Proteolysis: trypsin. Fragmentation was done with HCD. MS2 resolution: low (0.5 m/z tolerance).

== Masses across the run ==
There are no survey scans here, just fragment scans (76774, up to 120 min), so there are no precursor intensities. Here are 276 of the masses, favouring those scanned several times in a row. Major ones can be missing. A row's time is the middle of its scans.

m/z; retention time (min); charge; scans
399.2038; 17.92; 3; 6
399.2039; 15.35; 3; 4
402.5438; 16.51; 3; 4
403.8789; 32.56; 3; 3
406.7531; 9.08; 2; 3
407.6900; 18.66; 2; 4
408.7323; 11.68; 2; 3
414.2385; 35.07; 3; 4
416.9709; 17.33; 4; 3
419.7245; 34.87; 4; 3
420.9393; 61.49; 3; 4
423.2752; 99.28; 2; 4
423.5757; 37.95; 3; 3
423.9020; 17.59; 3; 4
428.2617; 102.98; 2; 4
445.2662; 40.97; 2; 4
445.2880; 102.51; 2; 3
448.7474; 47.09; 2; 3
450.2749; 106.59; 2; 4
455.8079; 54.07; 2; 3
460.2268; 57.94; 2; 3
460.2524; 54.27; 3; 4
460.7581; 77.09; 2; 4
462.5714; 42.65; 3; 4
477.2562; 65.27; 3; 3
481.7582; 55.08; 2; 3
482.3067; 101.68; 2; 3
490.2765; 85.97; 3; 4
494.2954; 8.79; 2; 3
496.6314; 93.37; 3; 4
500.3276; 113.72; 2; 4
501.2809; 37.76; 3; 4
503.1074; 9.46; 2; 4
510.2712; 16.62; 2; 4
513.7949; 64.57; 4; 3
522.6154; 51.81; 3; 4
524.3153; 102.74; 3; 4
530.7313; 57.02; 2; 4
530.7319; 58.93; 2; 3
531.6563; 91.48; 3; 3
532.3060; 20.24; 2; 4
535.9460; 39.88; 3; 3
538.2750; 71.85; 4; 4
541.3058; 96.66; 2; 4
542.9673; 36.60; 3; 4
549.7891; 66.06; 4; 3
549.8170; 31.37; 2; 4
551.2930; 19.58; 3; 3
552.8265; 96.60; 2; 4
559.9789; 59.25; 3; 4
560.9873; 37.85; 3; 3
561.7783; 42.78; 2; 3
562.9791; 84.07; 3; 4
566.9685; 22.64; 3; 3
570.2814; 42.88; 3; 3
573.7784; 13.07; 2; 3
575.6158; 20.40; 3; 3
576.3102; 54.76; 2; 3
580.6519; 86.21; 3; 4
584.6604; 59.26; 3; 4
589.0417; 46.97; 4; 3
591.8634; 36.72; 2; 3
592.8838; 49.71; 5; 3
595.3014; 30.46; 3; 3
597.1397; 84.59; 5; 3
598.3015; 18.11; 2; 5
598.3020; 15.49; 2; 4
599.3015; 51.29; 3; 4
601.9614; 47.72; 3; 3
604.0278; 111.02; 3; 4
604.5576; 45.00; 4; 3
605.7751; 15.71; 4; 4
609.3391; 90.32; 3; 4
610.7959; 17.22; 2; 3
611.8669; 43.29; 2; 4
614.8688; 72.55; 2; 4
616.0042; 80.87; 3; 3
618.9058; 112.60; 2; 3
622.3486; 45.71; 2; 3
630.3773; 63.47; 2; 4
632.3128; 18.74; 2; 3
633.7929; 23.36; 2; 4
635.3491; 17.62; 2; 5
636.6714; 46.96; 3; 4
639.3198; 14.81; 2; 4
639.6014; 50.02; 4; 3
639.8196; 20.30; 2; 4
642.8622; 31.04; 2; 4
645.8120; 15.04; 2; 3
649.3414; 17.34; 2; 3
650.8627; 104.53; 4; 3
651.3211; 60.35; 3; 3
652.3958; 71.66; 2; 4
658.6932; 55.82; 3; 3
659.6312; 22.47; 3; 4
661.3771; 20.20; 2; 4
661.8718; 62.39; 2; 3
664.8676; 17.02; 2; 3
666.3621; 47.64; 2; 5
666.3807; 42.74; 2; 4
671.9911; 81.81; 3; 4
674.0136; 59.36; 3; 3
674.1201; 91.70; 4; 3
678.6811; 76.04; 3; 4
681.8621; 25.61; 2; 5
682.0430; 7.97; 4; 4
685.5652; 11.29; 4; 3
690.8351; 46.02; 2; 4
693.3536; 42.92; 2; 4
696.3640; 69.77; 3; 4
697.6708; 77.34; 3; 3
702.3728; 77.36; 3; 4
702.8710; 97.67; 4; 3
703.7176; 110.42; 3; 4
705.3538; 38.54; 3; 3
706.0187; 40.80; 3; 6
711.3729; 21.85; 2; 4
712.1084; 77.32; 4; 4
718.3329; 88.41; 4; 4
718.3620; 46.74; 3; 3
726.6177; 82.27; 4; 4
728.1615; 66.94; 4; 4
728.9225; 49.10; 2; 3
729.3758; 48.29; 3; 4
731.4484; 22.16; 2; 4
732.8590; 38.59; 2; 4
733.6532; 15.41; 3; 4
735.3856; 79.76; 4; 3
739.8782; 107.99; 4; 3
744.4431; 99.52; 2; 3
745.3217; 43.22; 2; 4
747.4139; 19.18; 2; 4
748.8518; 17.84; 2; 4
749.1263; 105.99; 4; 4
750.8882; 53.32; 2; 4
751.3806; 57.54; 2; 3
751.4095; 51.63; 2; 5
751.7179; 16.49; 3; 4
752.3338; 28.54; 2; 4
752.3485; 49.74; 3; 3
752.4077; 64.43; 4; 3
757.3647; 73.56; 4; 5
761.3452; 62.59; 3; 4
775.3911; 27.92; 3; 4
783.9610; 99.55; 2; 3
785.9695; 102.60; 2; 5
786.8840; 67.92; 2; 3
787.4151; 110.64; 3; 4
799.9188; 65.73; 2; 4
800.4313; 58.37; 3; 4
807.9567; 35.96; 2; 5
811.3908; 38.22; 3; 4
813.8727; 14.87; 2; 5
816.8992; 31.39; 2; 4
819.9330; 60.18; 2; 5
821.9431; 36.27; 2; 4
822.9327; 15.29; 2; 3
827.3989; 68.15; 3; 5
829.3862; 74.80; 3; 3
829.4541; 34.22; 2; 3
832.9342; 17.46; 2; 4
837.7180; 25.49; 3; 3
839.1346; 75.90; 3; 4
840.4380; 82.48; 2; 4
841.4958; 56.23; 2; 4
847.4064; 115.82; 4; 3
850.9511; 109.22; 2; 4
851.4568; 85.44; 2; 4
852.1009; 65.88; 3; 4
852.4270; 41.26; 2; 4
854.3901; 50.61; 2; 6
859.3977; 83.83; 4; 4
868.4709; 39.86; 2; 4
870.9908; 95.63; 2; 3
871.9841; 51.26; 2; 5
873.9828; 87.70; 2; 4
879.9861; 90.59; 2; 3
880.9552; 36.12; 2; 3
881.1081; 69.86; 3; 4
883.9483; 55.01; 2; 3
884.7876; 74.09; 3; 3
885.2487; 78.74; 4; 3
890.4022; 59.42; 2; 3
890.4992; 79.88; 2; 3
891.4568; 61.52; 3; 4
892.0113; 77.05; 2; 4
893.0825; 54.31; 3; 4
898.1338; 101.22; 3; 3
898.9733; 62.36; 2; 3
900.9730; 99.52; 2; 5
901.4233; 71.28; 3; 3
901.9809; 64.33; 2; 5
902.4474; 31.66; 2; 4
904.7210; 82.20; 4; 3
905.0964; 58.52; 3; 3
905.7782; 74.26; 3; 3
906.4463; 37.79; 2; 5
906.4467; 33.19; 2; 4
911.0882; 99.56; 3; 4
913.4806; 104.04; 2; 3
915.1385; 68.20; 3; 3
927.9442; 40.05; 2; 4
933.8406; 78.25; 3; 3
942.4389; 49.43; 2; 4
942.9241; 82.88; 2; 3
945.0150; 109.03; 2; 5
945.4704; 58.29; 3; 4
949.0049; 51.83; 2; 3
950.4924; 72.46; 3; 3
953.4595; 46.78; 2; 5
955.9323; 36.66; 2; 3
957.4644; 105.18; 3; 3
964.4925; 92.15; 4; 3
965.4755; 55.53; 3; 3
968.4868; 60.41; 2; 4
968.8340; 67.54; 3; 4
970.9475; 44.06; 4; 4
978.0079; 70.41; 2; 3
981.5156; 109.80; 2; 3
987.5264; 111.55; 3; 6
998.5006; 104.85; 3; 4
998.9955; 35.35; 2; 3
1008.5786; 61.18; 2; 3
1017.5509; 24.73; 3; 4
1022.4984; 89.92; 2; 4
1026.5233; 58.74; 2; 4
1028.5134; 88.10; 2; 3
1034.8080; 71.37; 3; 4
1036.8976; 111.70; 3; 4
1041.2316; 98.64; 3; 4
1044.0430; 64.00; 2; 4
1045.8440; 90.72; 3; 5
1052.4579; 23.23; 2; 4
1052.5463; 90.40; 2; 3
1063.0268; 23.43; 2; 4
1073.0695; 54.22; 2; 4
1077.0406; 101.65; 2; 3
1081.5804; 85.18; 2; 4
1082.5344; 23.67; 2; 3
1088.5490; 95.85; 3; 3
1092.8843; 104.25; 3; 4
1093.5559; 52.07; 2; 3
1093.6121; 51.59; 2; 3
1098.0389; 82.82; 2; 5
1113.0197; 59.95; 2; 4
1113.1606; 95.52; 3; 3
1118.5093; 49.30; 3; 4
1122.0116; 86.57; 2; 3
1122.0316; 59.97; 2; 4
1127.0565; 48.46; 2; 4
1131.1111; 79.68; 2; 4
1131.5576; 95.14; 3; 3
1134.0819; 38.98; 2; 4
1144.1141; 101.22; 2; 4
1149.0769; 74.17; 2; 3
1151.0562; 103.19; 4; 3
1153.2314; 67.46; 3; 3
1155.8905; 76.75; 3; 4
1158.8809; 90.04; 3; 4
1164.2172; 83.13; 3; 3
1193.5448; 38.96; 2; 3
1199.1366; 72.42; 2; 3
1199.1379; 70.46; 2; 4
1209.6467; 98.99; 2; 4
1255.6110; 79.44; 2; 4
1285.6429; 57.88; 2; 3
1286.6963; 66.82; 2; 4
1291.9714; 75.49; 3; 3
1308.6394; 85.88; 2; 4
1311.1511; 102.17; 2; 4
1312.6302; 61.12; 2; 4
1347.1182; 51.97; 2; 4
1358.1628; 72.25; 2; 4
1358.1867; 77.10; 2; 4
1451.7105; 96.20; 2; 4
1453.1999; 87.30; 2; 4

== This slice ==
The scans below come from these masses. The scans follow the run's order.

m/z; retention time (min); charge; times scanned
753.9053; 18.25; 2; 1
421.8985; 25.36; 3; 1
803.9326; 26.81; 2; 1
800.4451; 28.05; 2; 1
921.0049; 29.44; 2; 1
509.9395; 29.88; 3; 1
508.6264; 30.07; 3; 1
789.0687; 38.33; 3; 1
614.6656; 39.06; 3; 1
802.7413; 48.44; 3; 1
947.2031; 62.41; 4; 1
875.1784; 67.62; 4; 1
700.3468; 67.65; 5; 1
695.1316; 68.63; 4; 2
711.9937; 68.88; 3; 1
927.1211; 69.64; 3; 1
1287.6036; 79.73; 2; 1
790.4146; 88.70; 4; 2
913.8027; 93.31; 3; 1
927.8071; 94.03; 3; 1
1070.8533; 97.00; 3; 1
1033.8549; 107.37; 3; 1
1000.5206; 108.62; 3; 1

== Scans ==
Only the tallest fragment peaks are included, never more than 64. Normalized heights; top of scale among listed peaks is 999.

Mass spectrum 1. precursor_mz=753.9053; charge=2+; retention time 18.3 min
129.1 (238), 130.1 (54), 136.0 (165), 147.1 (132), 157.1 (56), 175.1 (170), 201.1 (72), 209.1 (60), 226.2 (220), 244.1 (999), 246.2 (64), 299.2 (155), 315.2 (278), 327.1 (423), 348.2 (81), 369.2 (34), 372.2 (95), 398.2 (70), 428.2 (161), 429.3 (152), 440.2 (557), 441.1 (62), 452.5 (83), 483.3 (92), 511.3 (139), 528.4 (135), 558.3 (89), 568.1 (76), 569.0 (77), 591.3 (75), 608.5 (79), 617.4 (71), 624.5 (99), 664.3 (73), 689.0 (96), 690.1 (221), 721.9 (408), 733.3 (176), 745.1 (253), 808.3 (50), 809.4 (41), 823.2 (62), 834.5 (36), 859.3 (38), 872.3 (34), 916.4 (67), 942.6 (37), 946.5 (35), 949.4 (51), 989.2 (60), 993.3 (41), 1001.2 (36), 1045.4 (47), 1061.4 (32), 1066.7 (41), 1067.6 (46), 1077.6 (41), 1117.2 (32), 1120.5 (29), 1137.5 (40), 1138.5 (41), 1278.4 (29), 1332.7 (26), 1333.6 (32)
Fragment assignments: 175.1 [y1] | 246.2 [y2] | 558.3 [y5] | 1066.7 [y9] | 1137.5 [y10] | 299.2 [b3] | 949.4 [b9] | 1077.6 [b10] | 1332.7 [b13] | 745.1 [p-H2O²⁺]
Matches:
#1 SPNAAEEHLKALAR [0.90]

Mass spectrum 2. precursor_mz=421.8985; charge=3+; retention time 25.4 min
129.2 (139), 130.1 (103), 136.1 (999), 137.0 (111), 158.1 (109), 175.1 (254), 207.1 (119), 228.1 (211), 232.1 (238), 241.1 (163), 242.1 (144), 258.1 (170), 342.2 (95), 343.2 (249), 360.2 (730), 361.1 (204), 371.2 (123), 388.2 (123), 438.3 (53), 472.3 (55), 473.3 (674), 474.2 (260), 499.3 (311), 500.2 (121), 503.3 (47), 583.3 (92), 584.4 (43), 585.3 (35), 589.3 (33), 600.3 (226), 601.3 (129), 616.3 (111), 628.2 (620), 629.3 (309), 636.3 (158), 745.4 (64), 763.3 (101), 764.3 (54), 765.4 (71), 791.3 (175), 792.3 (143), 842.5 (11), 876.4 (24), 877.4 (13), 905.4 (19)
Fragment assignments: 175.1 [y1] | 232.1 [y2] | 360.2 [y3] | 473.3 [y4] | 636.3 [y5] | 765.4 [y6] | 258.1 [b2] | 371.2 [b3] | 499.3 [b4] | 628.2 [b5] | 791.3 [b6] | 158.1 [y1-NH3] | 342.2 [y3-H2O] | 438.3 [y7-H2O²⁺] | 241.1 [b2-NH3] | 343.2 [a3 or y3-NH3] | 136.1 [imm Y] | 361.1 [y3+i] | 474.2 [y4+i] | 500.2 [b4+i] | 629.3 [b5+i]
Matches:
#1 TRLQEYLQGR [0.99]

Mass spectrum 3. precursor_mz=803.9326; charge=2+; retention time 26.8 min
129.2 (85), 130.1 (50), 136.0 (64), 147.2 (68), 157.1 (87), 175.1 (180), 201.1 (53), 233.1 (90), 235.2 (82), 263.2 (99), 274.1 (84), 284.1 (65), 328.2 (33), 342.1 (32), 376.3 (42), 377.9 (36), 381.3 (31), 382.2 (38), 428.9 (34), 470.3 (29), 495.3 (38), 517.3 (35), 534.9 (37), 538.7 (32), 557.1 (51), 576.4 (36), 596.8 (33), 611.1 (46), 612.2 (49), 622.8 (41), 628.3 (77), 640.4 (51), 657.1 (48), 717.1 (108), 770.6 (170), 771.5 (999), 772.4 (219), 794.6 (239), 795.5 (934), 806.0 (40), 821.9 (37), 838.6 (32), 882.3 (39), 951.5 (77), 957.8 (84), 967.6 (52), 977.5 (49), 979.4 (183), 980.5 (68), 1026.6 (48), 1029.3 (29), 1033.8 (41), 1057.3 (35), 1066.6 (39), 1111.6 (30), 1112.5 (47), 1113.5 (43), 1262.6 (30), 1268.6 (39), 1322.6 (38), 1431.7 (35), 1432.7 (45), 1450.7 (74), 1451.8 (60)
Fragment assignments: 175.1 [y1] | 628.3 [y5] | 1066.6 [y9] | 1322.6 [y12] | 1450.7 [y13] | 342.1 [b3] | 470.3 [b4] | 640.4 [b6] | 979.4 [b9] | 1262.6 [b11] | 1432.7 [b13] | 717.1 [b13²⁺] | 157.1 [y1-H2O] | 328.2 [y3-NH3] | 129.2 [a1] | 612.2 [a6] | 951.5 [a9] | 794.6 [p-H2O²⁺] | 980.5 [b9+i] | 1451.8 [y13+i]
Matches:
#1 RQGQAVNPQPWLGR [0.99]

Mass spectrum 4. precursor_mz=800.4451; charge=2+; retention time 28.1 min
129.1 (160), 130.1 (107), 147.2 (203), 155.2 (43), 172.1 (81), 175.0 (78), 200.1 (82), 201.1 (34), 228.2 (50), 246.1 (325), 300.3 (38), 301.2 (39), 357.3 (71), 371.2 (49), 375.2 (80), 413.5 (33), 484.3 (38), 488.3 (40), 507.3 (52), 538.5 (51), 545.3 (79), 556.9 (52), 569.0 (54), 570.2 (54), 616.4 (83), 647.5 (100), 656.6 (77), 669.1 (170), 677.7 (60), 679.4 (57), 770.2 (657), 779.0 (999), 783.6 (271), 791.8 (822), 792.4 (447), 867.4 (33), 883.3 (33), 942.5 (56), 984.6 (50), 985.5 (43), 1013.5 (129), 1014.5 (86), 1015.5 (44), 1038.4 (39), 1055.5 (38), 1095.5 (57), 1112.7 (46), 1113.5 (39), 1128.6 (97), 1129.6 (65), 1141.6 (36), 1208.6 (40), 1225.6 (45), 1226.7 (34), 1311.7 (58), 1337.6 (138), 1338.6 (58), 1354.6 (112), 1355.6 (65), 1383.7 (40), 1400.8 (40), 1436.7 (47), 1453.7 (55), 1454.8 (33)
Fragment assignments: 147.2 [y1] | 246.1 [y2] | 375.2 [y3] | 488.3 [y4] | 545.3 [y5] | 616.4 [y6] | 942.5 [y9] | 1013.5 [y10] | 507.3 [y10²⁺] | 1128.6 [y11] | 1400.8 [y13] | 200.1 [b2] | 301.2 [b3] | 984.6 [b9] | 1055.5 [b10] | 1112.7 [b11] | 1225.6 [b12] | 1354.6 [b13] | 1453.7 [b14] | 129.1 [y1-H2O] | 228.2 [y2-H2O] | 357.3 [y3-H2O] | 1383.7 [y13-NH3] | 1095.5 [b11-NH3] | 1208.6 [b12-NH3] | 1337.6 [b13-NH3] | 1436.7 [b14-NH3] | 172.1 [a2] | 791.8 [p-H2O²⁺] | 1014.5 [y10+i] | 1113.5 [b11+i] | 1129.6 [y11+i] | 1226.7 [b12+i] | 1338.6 [b13-NH3+i] | 1355.6 [b13+i]
Matches:
#1 QATK(+43.01)DAGRIAGLEVK [0.90]

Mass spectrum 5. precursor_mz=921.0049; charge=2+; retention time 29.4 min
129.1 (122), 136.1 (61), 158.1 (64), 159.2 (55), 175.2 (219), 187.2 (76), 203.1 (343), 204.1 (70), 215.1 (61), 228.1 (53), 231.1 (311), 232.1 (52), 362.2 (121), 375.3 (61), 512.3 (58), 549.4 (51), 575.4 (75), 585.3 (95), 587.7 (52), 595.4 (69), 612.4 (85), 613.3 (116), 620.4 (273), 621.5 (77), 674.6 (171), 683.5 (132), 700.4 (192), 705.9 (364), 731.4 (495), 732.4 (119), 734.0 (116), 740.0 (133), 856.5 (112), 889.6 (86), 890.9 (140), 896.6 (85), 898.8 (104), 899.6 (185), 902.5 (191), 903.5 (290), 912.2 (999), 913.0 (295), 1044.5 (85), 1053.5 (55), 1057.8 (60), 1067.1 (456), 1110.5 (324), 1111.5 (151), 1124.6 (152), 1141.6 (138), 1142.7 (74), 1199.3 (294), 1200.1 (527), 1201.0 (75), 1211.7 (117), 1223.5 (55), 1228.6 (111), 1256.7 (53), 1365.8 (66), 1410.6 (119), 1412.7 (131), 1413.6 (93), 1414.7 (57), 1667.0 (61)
Fragment assignments: 175.2 [y1] | 731.4 [y6] | 1044.5 [y9] | 1141.6 [y10] | 1228.6 [y11] | 1365.8 [y12] | 683.5 [y12²⁺] | 734.0 [y13²⁺] | 375.3 [b3] | 613.3 [b5] | 700.4 [b6] | 1110.5 [b10] | 1667.0 [b15] | 158.1 [y1-NH3] | 1124.6 [y10-NH3] | 1211.7 [y11-NH3] | 674.6 [y12-H2O²⁺] | 595.4 [b5-H2O] | 585.3 [a5] | 912.2 [p-H2O²⁺] | 732.4 [y6+i] | 1111.5 [b10+i] | 1142.7 [y10+i]
Matches:
#1 VFQTHSPVVDSISVK(+42.01)R [0.80]

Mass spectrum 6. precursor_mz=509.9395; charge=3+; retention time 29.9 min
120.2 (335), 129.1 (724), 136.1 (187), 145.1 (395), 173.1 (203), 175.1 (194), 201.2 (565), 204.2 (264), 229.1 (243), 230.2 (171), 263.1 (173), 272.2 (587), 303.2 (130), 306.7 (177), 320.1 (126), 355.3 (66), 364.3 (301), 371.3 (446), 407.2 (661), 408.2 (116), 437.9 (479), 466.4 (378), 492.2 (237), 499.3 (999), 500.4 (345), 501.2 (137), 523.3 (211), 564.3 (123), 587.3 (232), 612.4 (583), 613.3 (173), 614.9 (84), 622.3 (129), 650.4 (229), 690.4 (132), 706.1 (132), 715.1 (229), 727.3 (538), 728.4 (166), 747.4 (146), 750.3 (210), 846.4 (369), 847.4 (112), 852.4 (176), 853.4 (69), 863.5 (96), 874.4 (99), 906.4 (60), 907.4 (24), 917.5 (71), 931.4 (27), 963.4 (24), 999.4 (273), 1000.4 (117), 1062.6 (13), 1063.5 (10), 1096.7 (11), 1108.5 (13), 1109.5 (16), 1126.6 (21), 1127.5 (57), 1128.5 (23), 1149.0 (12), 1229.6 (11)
Fragment assignments: 204.2 [y2] | 303.2 [y3] | 466.4 [y4] | 523.3 [y5] | 622.3 [y6] | 852.4 [y8] | 999.4 [y9] | 1127.5 [y10] | 564.3 [y10²⁺] | 614.9 [y11²⁺] | 650.4 [y12²⁺] | 715.1 [y13²⁺] | 229.1 [b2] | 906.4 [b8] | 1062.6 [b10] | 129.1 [y1-H2O] | 706.1 [y13-H2O²⁺] | 201.2 [a2] | 272.2 [a3] | 120.2 [imm F] | 136.1 [imm Y] | 853.4 [y8+i] | 907.4 [b8+i] | 1000.4 [y9+i] | 1063.5 [b10+i] | 1128.5 [y10+i]
Matches:
#1 VEATKFTEVGYVGK [0.99]

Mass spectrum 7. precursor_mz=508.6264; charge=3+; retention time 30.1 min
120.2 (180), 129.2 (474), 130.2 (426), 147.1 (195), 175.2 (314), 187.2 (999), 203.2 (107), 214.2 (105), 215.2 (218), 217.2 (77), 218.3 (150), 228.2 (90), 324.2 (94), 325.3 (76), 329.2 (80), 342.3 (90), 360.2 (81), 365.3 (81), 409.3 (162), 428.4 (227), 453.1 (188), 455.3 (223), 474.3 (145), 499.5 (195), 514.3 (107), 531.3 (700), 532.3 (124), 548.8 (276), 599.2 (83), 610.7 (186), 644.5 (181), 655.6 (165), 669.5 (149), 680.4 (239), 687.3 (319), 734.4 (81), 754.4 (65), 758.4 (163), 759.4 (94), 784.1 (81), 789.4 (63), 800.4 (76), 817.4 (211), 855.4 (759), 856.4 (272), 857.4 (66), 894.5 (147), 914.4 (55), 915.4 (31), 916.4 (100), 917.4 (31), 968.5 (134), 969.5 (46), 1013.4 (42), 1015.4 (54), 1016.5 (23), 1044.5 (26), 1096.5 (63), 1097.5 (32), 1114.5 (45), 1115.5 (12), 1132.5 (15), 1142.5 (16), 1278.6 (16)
Fragment assignments: 175.2 [y1] | 360.2 [y3] | 474.3 [y4] | 531.3 [y5] | 687.3 [y7] | 758.4 [y8] | 855.4 [y9] | 968.5 [y10] | 548.8 [y11²⁺] | 655.6 [y13²⁺] | 215.2 [b2] | 329.2 [b3] | 669.5 [b6] | 894.5 [b9] | 342.3 [y3-H2O] | 514.3 [y5-NH3] | 187.2 [a2] | 428.4 [y9²⁺ or b4] | 532.3 [y5+i] | 759.4 [y8+i] | 856.4 [y9+i] | 969.5 [y10+i]
Matches:
#1 TLNVKIPAGVGNGQR [0.99]

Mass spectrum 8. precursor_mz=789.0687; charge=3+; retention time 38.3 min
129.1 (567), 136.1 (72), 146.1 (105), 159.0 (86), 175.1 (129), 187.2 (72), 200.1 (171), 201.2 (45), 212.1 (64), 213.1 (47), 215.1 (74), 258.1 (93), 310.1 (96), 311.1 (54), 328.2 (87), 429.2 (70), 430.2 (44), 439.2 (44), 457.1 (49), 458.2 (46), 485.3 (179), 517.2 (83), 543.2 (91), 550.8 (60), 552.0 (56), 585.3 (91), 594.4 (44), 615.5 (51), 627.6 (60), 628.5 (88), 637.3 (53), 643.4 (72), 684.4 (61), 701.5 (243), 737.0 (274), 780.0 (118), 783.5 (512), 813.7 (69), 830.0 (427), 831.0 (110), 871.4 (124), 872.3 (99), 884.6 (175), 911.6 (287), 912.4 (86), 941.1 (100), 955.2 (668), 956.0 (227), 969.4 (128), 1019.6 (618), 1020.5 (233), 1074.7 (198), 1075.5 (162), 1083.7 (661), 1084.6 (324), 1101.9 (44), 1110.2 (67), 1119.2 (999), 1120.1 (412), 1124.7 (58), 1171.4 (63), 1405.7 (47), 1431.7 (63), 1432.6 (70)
Fragment assignments: 175.1 [y1] | 258.1 [y5²⁺] | 628.5 [y6] | 701.5 [y13²⁺] | 737.0 [y14²⁺] | 830.0 [y15²⁺] | 911.6 [y16²⁺] | 955.2 [y17²⁺] | 637.3 [y17³⁺] | 1019.6 [y18²⁺] | 1083.7 [y19²⁺] | 1119.2 [y20²⁺] | 200.1 [b2] | 328.2 [b3] | 457.1 [b4] | 215.1 [y2-NH3] | 1074.7 [y19-H2O²⁺] | 1110.2 [y20-H2O²⁺] | 310.1 [b3-H2O] | 439.2 [b4-H2O] | 429.2 [a4] | 783.5 [p-H2O³⁺] | 136.1 [imm Y] | 159.0 [imm W]
Matches:
#1 KAQESYWAGNSTREELLAVGR [0.99]

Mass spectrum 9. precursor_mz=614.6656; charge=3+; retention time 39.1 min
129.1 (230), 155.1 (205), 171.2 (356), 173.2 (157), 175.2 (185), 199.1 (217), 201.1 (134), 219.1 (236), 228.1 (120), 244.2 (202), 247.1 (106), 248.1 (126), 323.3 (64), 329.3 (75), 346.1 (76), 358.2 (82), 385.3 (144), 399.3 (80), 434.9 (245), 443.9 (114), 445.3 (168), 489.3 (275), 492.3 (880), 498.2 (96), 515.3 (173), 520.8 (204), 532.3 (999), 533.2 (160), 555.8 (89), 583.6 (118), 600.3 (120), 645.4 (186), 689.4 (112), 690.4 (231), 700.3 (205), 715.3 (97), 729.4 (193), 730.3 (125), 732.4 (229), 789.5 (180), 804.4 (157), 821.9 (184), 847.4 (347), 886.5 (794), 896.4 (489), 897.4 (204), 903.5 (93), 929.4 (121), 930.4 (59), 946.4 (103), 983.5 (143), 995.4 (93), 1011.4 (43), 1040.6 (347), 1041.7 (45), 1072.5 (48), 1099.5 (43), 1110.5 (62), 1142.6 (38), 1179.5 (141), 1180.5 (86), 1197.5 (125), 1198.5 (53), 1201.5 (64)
Fragment assignments: 175.2 [y1] | 346.1 [y2] | 445.3 [y3] | 532.3 [y4] | 645.4 [y5] | 323.3 [y5²⁺] | 732.4 [y6] | 847.4 [y7] | 946.4 [y8] | 1142.6 [y10] | 247.1 [b2] | 700.3 [b6] | 399.3 [b7²⁺] | 896.4 [b8] | 995.4 [b9] | 498.2 [b9²⁺] | 1110.5 [b10] | 555.8 [b10²⁺] | 1197.5 [b11] | 329.3 [y2-NH3] | 515.3 [y4-NH3] | 715.3 [y6-NH3] | 789.5 [y14-H2O²⁺] | 489.3 [b9-H2O²⁺] | 1179.5 [b11-H2O] | 690.4 [b13-H2O²⁺] | 219.1 [a2] | 533.2 [y4+i] | 897.4 [b8+i] | 1180.5 [b11-H2O+i] | 1198.5 [b11+i]
Matches:
#1 VFQTHSPVVDSISVK(+43.01)R [0.90]

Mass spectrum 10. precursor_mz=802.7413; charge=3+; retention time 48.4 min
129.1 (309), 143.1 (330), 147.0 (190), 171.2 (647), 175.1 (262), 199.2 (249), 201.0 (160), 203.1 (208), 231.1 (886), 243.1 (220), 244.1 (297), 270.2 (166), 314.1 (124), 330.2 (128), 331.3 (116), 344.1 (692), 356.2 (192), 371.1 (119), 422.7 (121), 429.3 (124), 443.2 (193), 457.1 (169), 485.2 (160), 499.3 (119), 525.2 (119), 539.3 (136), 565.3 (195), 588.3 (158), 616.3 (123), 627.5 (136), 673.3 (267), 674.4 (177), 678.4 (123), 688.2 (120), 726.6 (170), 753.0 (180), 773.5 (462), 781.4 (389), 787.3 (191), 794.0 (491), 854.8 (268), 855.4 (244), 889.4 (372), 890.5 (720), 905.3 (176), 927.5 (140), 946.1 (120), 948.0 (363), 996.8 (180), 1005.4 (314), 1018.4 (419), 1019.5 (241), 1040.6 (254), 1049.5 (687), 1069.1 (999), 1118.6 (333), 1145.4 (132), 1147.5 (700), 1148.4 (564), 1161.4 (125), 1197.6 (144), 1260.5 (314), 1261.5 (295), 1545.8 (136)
Fragment assignments: 147.0 [y1] | 244.1 [y2] | 499.3 [y4] | 726.6 [y6] | 1197.6 [y10] | 1545.8 [y13] | 773.5 [y13²⁺] | 854.8 [y14²⁺] | 948.0 [y16²⁺] | 1005.4 [y17²⁺] | 1040.6 [y18²⁺] | 1069.1 [y19²⁺] | 1118.6 [y20²⁺] | 171.2 [b2] | 270.2 [b3] | 129.1 [y1-H2O] | 143.1 [a2] | 314.1 [y5²⁺ or b7²⁺] | 627.5 [y5 or b7] | 890.5 [y15²⁺ or b17²⁺]
Matches:
#1 VAVGANDAYGQYDENLVQRVPK [0.99]

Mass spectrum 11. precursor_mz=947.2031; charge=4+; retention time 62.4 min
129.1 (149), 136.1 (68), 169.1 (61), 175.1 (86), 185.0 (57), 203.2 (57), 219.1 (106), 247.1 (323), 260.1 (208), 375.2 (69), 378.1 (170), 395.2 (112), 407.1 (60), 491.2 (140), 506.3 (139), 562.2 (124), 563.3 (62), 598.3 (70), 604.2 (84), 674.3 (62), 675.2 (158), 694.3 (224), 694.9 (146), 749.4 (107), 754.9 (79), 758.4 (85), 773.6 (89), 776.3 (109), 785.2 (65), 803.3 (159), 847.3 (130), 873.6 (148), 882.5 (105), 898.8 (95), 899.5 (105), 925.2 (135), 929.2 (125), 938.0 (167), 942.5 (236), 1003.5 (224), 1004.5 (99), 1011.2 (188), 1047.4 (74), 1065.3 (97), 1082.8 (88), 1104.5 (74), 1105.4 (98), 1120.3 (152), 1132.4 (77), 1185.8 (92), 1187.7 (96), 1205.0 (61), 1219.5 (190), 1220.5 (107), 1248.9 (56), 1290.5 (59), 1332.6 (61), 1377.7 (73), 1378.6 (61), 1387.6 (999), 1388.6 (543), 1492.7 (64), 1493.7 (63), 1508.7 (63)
Fragment assignments: 175.1 [y1] | 491.2 [y4] | 604.2 [y5] | 675.2 [y6] | 776.3 [y7] | 847.3 [y8] | 1047.4 [y10] | 1104.5 [y11] | 1219.5 [y12] | 1377.7 [y14] | 1492.7 [y15] | 1011.2 [y20²⁺] | 674.3 [y20³⁺] | 1120.3 [y22²⁺] | 1205.0 [y24²⁺] | 203.2 [b2] | 785.2 [b7] | 882.5 [b16²⁺] | 1082.8 [b20²⁺] | 803.3 [b22³⁺] | 1003.5 [b29³⁺] | 185.0 [b2-H2O] | 1220.5 [y12+i] | 1378.6 [y14+i] | 1493.7 [y15+i]
Matches:
#1 TTESQTHREM(+15.99)ASGLSMPVGFKN(+0.98)GTDGSLATAINAMR at M+2 [0.90]

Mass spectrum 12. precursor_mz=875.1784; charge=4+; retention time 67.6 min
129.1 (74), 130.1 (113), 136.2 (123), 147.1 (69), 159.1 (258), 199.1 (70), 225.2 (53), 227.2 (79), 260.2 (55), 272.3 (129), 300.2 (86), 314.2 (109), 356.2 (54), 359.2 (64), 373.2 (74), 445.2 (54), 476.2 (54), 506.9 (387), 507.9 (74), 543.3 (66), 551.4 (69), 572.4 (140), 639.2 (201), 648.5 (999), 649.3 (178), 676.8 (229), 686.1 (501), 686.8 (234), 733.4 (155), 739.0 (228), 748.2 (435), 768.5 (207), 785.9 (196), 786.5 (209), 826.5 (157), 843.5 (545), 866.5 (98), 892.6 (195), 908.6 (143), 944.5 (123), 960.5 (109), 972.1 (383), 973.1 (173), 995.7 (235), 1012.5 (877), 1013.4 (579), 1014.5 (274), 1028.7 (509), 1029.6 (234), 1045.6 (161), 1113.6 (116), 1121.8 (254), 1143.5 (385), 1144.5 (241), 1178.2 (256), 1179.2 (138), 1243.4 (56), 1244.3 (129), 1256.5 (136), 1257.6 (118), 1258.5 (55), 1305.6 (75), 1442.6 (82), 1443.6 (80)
Fragment assignments: 373.2 [y3] | 543.3 [y5] | 786.5 [y7] | 1012.5 [y9] | 506.9 [y9²⁺] | 1143.5 [y10] | 572.4 [y10²⁺] | 1256.5 [y11] | 1442.6 [y12] | 225.2 [b2] | 826.5 [b14²⁺] | 551.4 [b14³⁺] | 972.1 [b16²⁺] | 648.5 [b16³⁺] | 1028.7 [b17²⁺] | 686.1 [b17³⁺] | 1121.8 [b18²⁺] | 748.2 [b18³⁺] | 1178.2 [b19²⁺] | 785.9 [b19³⁺] | 1243.4 [b20²⁺] | 356.2 [y3-NH3] | 272.3 [y2 or y5²⁺] | 136.2 [imm Y] | 159.1 [imm W] | 1013.4 [y9+i] | 1144.5 [y10+i] | 1257.6 [y11+i] | 1443.6 [y12+i]
Matches:
#1 HSEYNPSSTERLHLYQIWIMPEENGITPR [0.90]

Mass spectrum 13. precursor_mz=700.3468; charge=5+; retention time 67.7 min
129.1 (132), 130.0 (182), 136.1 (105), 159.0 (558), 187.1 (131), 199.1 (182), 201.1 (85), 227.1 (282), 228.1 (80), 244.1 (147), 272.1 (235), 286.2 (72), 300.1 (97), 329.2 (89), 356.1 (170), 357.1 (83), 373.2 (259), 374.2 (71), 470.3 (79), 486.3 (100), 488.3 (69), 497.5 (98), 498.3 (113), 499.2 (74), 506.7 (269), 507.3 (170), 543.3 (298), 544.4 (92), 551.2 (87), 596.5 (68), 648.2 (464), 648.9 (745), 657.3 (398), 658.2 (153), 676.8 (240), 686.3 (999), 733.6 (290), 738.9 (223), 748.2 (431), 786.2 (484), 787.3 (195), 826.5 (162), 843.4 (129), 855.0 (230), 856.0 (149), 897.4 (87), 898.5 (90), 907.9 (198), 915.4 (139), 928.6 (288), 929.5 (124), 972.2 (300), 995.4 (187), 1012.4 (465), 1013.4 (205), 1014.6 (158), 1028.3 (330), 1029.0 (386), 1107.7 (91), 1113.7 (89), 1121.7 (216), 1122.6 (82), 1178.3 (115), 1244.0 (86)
The same neutral mass as scan 12, at another charge and at about the same time. Shared peaks include scan 12's b17³⁺, b18²⁺, b18³⁺, b19²⁺, y3, y5, y9 and y9²⁺.
Fragment assignments: 272.1 [y2] | 373.2 [y3] | 187.1 [y3²⁺] | 486.3 [y4] | 543.3 [y5] | 657.3 [y6] | 329.2 [y6²⁺] | 915.4 [y8] | 1012.4 [y9] | 506.7 [y9²⁺] | 826.5 [b14²⁺] | 907.9 [b15²⁺] | 972.2 [b16²⁺] | 648.2 [b16³⁺] | 1028.3 [b17²⁺] | 686.3 [b17³⁺] | 1121.7 [b18²⁺] | 748.2 [b18³⁺] | 1178.3 [b19²⁺] | 1244.0 [b20²⁺] | 356.1 [y3-NH3] | 897.4 [y8-H2O] | 995.4 [y9-NH3] | 786.2 [y7 or b19³⁺] | 136.1 [imm Y] | 159.0 [imm W] | 374.2 [y3+i] | 544.4 [y5+i] | 658.2 [y6+i] | 1013.4 [y9+i]
Matches:
#1 HSEYNPSSTERLHLYQIWIMPEENGITPR [0.99]

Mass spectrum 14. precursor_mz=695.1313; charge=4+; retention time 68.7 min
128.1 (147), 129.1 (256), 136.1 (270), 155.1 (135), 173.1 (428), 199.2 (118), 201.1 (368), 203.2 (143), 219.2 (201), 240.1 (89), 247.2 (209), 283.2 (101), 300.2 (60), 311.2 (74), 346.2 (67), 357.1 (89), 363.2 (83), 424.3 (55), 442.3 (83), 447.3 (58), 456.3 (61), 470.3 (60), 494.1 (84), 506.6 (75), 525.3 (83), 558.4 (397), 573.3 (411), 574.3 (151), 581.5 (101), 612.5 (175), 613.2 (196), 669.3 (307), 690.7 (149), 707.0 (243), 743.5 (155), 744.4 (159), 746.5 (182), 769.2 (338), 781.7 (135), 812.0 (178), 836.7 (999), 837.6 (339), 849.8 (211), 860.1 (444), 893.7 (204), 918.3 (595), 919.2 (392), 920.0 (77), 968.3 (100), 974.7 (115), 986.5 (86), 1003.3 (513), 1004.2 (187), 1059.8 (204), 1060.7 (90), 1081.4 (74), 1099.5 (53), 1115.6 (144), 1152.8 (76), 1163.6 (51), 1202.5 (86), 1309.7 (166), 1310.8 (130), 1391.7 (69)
Fragment assignments: 573.3 [y5] | 986.5 [y9] | 494.1 [y9²⁺] | 1099.5 [y10] | 1309.7 [y12] | 506.6 [y14³⁺] | 836.7 [y16²⁺] | 558.4 [y16³⁺] | 918.3 [y17²⁺] | 612.5 [y17³⁺] | 974.7 [y18²⁺] | 1003.3 [y19²⁺] | 669.3 [y19³⁺] | 1059.8 [y20²⁺] | 707.0 [y20³⁺] | 1152.8 [y22²⁺] | 769.2 [y22³⁺] | 812.0 [y23³⁺] | 860.1 [y25³⁺] | 893.7 [y26³⁺] | 201.1 [b2] | 240.1 [b3-H2O] | 456.3 [b5-H2O] | 173.1 [a2] | 136.1 [imm Y] | 574.3 [y5+i] | 1310.8 [y12+i]
Matches:
#1 VTGSEGELGIYPGHAPLLTAIKPGMIR [0.99]

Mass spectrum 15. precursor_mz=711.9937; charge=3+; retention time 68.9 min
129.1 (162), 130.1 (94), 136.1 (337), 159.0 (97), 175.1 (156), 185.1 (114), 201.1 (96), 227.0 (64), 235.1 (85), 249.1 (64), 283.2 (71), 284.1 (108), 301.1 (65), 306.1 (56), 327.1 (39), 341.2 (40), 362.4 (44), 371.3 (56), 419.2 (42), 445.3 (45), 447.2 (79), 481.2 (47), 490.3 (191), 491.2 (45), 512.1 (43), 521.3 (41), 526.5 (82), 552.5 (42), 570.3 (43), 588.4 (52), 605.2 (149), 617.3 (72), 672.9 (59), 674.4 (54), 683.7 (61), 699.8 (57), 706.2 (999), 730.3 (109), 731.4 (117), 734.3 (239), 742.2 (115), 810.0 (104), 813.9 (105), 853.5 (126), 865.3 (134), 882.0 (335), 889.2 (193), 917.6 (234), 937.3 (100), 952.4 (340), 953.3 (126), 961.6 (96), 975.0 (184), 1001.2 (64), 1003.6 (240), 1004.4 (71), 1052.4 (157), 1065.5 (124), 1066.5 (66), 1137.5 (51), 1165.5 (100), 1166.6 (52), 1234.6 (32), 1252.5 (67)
Fragment assignments: 175.1 [y1] | 306.1 [y2] | 419.2 [y3] | 490.3 [y4] | 605.2 [y5] | 734.3 [y6] | 865.3 [y7] | 952.4 [y8] | 1065.5 [y9] | 810.0 [y13²⁺] | 853.5 [y14²⁺] | 882.0 [y15²⁺] | 917.6 [y16²⁺] | 975.0 [y17²⁺] | 1003.6 [y18²⁺] | 301.1 [b3] | 283.2 [b3-H2O] | 284.1 [b3-NH3] | 742.2 [b8-NH3] | 1052.4 [b10-NH3] | 1165.5 [b11-NH3] | 1252.5 [b12-NH3] | 813.9 [b15-H2O²⁺] | 731.4 [a8] | 706.2 [p-H2O³⁺] | 136.1 [imm Y] | 491.2 [y4+i] | 953.3 [y8+i] | 1066.5 [y9+i] | 1166.6 [b11-NH3+i]
Matches:
#1 QGDAGSSRFYLSMEDALMR [0.99]

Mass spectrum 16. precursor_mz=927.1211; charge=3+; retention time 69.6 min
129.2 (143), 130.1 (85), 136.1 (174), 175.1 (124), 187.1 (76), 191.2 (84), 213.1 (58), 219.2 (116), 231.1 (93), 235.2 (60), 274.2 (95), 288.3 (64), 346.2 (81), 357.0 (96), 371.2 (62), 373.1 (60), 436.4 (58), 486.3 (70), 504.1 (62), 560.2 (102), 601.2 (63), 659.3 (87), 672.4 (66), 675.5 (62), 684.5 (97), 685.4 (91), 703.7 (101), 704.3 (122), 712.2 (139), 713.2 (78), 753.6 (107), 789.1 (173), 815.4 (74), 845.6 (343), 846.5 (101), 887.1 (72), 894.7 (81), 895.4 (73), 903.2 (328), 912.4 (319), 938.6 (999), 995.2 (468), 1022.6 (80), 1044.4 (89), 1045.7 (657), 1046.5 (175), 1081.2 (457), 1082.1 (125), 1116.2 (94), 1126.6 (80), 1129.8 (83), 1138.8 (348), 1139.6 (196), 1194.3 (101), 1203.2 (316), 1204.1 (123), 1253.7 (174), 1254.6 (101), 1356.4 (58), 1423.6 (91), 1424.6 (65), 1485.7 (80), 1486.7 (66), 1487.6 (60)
Fragment assignments: none
Matches: unknown

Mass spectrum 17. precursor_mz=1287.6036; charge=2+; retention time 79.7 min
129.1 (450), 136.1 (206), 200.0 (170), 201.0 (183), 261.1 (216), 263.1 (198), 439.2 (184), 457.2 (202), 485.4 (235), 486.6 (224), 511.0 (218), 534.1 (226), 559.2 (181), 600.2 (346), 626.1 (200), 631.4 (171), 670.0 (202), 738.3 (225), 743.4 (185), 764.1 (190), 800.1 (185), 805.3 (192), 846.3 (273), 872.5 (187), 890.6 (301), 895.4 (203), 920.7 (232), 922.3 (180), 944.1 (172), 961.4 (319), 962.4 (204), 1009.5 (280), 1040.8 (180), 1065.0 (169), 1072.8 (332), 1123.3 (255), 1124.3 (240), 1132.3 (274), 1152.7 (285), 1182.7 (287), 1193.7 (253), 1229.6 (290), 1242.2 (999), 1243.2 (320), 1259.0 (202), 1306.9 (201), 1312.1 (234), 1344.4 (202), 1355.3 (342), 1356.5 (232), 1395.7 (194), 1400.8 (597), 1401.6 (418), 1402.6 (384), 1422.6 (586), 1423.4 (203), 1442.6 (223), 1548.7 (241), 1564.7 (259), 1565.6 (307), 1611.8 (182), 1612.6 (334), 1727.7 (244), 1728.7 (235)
Fragment assignments: 961.4 [y8] | 1344.4 [y11] | 1401.6 [y12] | 1564.7 [y13] | 1727.7 [y14] | 600.2 [b5] | 1009.5 [b8] | 1229.6 [b10] | 1612.6 [b13] | 457.2 [a4] | 846.3 [b7 or y7-H2O] | 136.1 [imm Y] | 962.4 [y8+i] | 1402.6 [y12+i] | 1565.6 [y13+i] | 1728.7 [y14+i]
Matches:
#1 KENIDFVYYGGYYPEMGQMLR at M+1 [0.90]

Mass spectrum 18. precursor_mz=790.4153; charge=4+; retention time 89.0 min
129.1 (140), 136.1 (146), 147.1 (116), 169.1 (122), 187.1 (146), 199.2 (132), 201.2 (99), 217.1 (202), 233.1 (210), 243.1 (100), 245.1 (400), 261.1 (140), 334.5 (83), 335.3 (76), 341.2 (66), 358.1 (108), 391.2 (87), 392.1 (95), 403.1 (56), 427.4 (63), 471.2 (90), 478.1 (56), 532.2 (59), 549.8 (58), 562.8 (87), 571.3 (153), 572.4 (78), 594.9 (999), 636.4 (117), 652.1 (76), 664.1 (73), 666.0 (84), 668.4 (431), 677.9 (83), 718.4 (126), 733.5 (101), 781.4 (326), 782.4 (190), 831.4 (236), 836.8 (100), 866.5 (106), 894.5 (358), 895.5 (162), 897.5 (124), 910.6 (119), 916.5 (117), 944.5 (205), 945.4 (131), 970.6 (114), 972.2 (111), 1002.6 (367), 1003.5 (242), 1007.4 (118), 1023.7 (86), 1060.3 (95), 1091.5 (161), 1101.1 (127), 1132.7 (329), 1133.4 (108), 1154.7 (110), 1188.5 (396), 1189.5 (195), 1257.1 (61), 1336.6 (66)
Fragment assignments: 147.1 [y1] | 391.2 [y3] | 897.5 [y15²⁺] | 636.4 [y16³⁺] | 1002.6 [y17²⁺] | 1132.7 [y19²⁺] | 201.2 [b3²⁺] | 571.3 [b5] | 668.4 [b6] | 781.4 [b7] | 894.5 [b8] | 1154.7 [b10] | 245.1 [y2-NH3] | 1023.7 [b18-H2O²⁺] | 1336.6 [a12] | 129.1 [a1 or y1-H2O] | 334.5 [y5²⁺ or b6²⁺] | 136.1 [imm Y] | 572.4 [b5+i] | 782.4 [b7+i] | 895.5 [b8+i]
Matches:
#1 RFPVAPLIPYPLITKEDINAIEM(+15.99)EEDK at M+1 [0.55]
#2 RFPVAPLIPYPLITKEDIN(+0.98)AIEM(+15.99)EEDK [0.15]
Deamidation and a 13C precursor both add about 1 Da.

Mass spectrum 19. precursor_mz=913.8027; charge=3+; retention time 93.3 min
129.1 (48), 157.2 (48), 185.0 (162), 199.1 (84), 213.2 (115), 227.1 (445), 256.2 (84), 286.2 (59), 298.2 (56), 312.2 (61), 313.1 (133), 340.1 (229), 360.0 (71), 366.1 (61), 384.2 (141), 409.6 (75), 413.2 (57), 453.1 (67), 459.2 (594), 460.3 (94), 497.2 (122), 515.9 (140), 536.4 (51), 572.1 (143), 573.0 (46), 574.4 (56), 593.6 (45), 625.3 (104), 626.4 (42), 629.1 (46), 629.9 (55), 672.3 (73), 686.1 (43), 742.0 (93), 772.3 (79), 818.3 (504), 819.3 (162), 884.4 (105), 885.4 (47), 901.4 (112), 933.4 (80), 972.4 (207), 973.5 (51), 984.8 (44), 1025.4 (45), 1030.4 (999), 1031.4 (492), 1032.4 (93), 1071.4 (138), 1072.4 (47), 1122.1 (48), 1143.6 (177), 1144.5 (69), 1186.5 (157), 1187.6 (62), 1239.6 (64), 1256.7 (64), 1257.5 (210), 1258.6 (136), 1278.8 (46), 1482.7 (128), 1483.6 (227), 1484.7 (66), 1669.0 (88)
Fragment assignments: 459.2 [y4] | 574.4 [y5] | 818.3 [y7] | 409.6 [y7²⁺] | 933.4 [y8] | 1030.4 [y9] | 515.9 [y9²⁺] | 1143.6 [y10] | 572.1 [y10²⁺] | 1256.7 [y11] | 1482.7 [y13] | 742.0 [y13²⁺] | 1669.0 [y15] | 1122.1 [y20²⁺] | 185.0 [b2] | 256.2 [b3] | 313.1 [b4] | 384.2 [b5] | 497.2 [b6] | 625.3 [b7] | 772.3 [b8] | 901.4 [b9] | 972.4 [b10] | 1071.4 [b11] | 1186.5 [b12] | 1257.5 [b13] | 1483.6 [b15] | 366.1 [b5-H2O] | 884.4 [y16²⁺ or b9-NH3] | 460.3 [y4+i] | 626.4 [b7+i] | 819.3 [y7+i] | 973.5 [b10+i] | 1031.4 [y9+i] | 1072.4 [b11+i] | 1144.5 [y10+i] | 1187.6 [b12+i] | 1258.6 [b13+i] | 1484.7 [b15+i]
Matches:
#1 SPAGAIQFEAVDAPEIIPDPFDPSKK [0.98]

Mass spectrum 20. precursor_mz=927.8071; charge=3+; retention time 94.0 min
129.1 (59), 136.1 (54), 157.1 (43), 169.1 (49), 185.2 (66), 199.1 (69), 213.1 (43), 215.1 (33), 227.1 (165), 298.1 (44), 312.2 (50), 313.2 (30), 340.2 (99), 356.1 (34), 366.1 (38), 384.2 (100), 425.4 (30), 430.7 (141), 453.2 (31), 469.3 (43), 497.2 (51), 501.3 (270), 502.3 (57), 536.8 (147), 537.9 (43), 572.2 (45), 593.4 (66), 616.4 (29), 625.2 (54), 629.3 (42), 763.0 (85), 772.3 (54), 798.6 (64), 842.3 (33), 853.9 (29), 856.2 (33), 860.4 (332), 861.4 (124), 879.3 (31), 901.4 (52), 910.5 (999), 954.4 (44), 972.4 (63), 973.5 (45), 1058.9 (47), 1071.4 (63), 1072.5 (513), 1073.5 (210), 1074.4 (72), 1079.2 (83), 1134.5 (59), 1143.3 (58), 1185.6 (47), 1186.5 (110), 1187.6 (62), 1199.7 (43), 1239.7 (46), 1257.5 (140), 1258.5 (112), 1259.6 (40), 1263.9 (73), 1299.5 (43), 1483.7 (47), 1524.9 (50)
Compared with scan 19, this peptide measures about 42.01 Da heavier. Recurring here: scan 19's b7, b8, b9, b10, b11, b12, b13 and b15. Shifted by that mass, divided by the ion's charge: scan 19's y4 to 501.3, y5 to 616.4, y7 to 860.4, y7²⁺ to 430.7, y9 to 1072.5.
Fragment assignments: 501.3 [y4] | 616.4 [y5] | 860.4 [y7] | 430.7 [y7²⁺] | 1072.5 [y9] | 536.8 [y9²⁺] | 1185.6 [y10] | 593.4 [y10²⁺] | 1524.9 [y13] | 763.0 [y13²⁺] | 798.6 [y14²⁺] | 1079.2 [y19²⁺] | 1199.7 [y21²⁺] | 185.2 [b2] | 384.2 [b5] | 497.2 [b6] | 625.2 [b7] | 772.3 [b8] | 901.4 [b9] | 972.4 [b10] | 1071.4 [b11] | 1186.5 [b12] | 1257.5 [b13] | 629.3 [b13²⁺] | 1483.7 [b15] | 842.3 [y7-H2O] | 366.1 [b5-H2O] | 954.4 [b10-H2O] | 157.1 [a2] | 356.1 [a5] | 502.3 [y4+i] | 861.4 [y7+i] | 973.5 [b10+i] | 1073.5 [y9+i] | 1187.6 [b12+i] | 1258.5 [b13+i]
Matches:
#1 SPAGAIQFEAVDAPEIIPDPFDPSK(+42.01)K [0.90]

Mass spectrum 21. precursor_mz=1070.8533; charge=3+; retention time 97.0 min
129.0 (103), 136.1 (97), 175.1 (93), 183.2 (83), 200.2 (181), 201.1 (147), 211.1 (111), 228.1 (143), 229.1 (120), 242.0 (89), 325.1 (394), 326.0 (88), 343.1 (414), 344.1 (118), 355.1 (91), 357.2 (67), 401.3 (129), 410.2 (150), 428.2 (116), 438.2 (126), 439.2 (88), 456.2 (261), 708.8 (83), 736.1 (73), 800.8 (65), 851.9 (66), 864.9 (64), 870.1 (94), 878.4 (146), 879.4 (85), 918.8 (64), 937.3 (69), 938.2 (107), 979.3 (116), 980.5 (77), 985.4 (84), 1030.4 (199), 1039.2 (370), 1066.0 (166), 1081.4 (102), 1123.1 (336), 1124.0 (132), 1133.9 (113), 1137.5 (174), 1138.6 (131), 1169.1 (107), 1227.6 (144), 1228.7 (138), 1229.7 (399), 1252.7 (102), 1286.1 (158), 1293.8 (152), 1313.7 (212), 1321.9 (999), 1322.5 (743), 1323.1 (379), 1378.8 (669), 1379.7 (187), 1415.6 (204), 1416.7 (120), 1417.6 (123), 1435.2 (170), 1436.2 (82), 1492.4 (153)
Fragment assignments: 175.1 [y1] | 401.3 [y3] | 878.4 [y8] | 1137.5 [y11] | 1252.7 [y12] | 1415.6 [y13] | 937.3 [y17²⁺] | 1030.4 [y18²⁺] | 1321.9 [y24²⁺] | 1435.2 [y26²⁺] | 343.1 [b3] | 456.2 [b4] | 1081.4 [b10] | 211.1 [b2-H2O] | 325.1 [b3-H2O] | 438.2 [b4-H2O] | 428.2 [a4] | 1066.0 [b19²⁺ or y19²⁺] | 136.1 [imm Y] | 879.4 [y8+i] | 1138.6 [y11+i] | 1416.7 [y13+i]
Matches:
#1 EVNLLGQNVNAWRGEN(+0.98)YDGTTGSFADLLR [0.60]
#2 EVNLLGQN(+0.98)VNAWRGENYDGTTGSFADLLR [0.10]
#3 EVNLLGQ(+0.98)NVNAWRGENYDGTTGSFADLLR [0.10]
#4 EVNLLGQNVN(+0.98)AWRGENYDGTTGSFADLLR [0.05]
The fragments leave the site open.

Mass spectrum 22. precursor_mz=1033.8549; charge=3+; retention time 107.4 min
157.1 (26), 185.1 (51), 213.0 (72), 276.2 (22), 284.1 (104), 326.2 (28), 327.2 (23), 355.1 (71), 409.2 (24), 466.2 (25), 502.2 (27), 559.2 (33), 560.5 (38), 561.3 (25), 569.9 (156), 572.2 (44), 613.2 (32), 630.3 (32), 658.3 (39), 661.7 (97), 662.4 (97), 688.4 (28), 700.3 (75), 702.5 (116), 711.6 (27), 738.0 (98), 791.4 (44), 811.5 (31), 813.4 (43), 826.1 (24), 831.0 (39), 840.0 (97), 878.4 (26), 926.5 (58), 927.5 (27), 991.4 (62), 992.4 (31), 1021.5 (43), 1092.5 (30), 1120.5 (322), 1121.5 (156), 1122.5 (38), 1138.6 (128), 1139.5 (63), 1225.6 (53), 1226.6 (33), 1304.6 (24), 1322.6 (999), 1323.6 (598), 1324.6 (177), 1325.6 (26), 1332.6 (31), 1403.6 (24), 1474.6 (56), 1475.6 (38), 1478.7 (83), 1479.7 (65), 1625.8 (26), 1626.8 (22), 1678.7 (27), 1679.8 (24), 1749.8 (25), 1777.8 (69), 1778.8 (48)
Fragment assignments: 409.2 [y3] | 572.2 [y4] | 700.3 [y5] | 926.5 [y7] | 1138.6 [y9] | 569.9 [y9²⁺] | 1225.6 [y10] | 613.2 [y10²⁺] | 1322.6 [y11] | 661.7 [y11²⁺] | 1478.7 [y13] | 1625.8 [y14] | 791.4 [b7] | 878.4 [b8] | 991.4 [b9] | 1120.5 [b10] | 1332.6 [b12] | 702.5 [b13²⁺] | 1474.6 [b14] | 738.0 [b14²⁺] | 811.5 [b15²⁺] | 1678.7 [b16] | 1777.8 [b17] | 157.1 [y1-H2O] | 831.0 [b16-H2O²⁺] | 1092.5 [a10] | 840.0 [b16²⁺ or y15-H2O²⁺] | 927.5 [y7+i] | 992.4 [b9+i] | 1139.5 [y9+i] | 1226.6 [y10+i] | 1323.6 [y11+i] | 1475.6 [b14+i] | 1626.8 [y14+i] | 1778.8 [b17+i]
Matches:
#1 (+42.01)-VGDKTTFSLEPDAAFGVPSPDLIQYFSR [0.35]
#2 VGDK(+42.01)TTFSLEPDAAFGVPSPDLIQYFSR [0.25]
The fragments leave the site open.

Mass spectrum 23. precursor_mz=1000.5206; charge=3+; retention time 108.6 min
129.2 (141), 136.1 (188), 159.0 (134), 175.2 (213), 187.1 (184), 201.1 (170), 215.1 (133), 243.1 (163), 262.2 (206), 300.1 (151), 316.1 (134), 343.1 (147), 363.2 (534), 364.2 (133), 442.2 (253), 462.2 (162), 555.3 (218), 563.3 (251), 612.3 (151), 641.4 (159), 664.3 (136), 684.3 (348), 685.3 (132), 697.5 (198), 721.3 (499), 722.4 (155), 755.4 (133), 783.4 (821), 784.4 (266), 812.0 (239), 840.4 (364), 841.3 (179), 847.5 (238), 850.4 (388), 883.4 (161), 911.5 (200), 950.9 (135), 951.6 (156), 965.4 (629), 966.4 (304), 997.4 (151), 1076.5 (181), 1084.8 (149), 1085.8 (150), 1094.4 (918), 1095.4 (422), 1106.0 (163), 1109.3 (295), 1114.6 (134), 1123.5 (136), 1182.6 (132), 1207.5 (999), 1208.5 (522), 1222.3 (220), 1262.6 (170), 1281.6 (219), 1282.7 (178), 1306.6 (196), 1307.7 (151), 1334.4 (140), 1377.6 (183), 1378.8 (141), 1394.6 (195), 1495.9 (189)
Fragment assignments: 175.2 [y1] | 262.2 [y2] | 363.2 [y3] | 462.2 [y4] | 563.3 [y5] | 664.3 [y6] | 721.3 [y7] | 850.4 [y8] | 965.4 [y9] | 1094.4 [y10] | 1207.5 [y11] | 1306.6 [y12] | 1377.6 [y13] | 1109.3 [y22²⁺] | 343.1 [b3] | 442.2 [b4] | 555.3 [b5] | 684.3 [b6] | 783.4 [b7] | 951.6 [b9] | 1281.6 [b13] | 641.4 [b13²⁺] | 1394.6 [b14] | 812.0 [b16²⁺] | 847.5 [b17²⁺] | 1076.5 [y10-H2O] | 755.4 [a7] | 364.2 [y3+i] | 685.3 [b6+i] | 722.4 [y7+i] | 784.4 [b7+i] | 966.4 [y9+i] | 1095.4 [y10+i] | 1208.5 [y11+i] | 1282.7 [b13+i] | 1307.7 [y12+i]
Matches:
#1 DKVVLEVPASADGILDAVLEDEGTTVTSR [0.99]

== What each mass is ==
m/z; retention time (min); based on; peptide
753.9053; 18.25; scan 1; SPNAAEEHLKALAR
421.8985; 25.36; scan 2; TRLQEYLQGR
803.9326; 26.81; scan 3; RQGQAVNPQPWLGR
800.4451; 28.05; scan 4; QATK(+43.01)DAGRIAGLEVK
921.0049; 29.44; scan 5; VFQTHSPVVDSISVK(+42.01)R (uncertain)
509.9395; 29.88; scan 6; VEATKFTEVGYVGK
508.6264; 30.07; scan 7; TLNVKIPAGVGNGQR
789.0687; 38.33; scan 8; KAQESYWAGNSTREELLAVGR
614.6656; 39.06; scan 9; VFQTHSPVVDSISVK(+43.01)R
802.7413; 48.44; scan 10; VAVGANDAYGQYDENLVQRVPK
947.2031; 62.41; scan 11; TTESQTHREM(+15.99)ASGLSMPVGFKN(+0.98)GTDGSLATAINAMR at M+2
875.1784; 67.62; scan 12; HSEYNPSSTERLHLYQIWIMPEENGITPR
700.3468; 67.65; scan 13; HSEYNPSSTERLHLYQIWIMPEENGITPR
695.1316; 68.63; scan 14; VTGSEGELGIYPGHAPLLTAIKPGMIR
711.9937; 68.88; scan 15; QGDAGSSRFYLSMEDALMR
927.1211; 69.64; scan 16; no label
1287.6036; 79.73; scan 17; KENIDFVYYGGYYPEMGQMLR at M+1
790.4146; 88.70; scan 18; RFPVAPLIPYPLITKEDINAIEM(+15.99)EEDK at M+1 (uncertain)
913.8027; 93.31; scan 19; SPAGAIQFEAVDAPEIIPDPFDPSKK
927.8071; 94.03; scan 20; SPAGAIQFEAVDAPEIIPDPFDPSK(+42.01)K
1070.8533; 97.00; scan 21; EVNLLGQNVNAWRGEN(+0.98)YDGTTGSFADLLR (site uncertain)
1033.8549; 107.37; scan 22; (+42.01)-VGDKTTFSLEPDAAFGVPSPDLIQYFSR (only a guess)
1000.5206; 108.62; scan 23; DKVVLEVPASADGILDAVLEDEGTTVTSR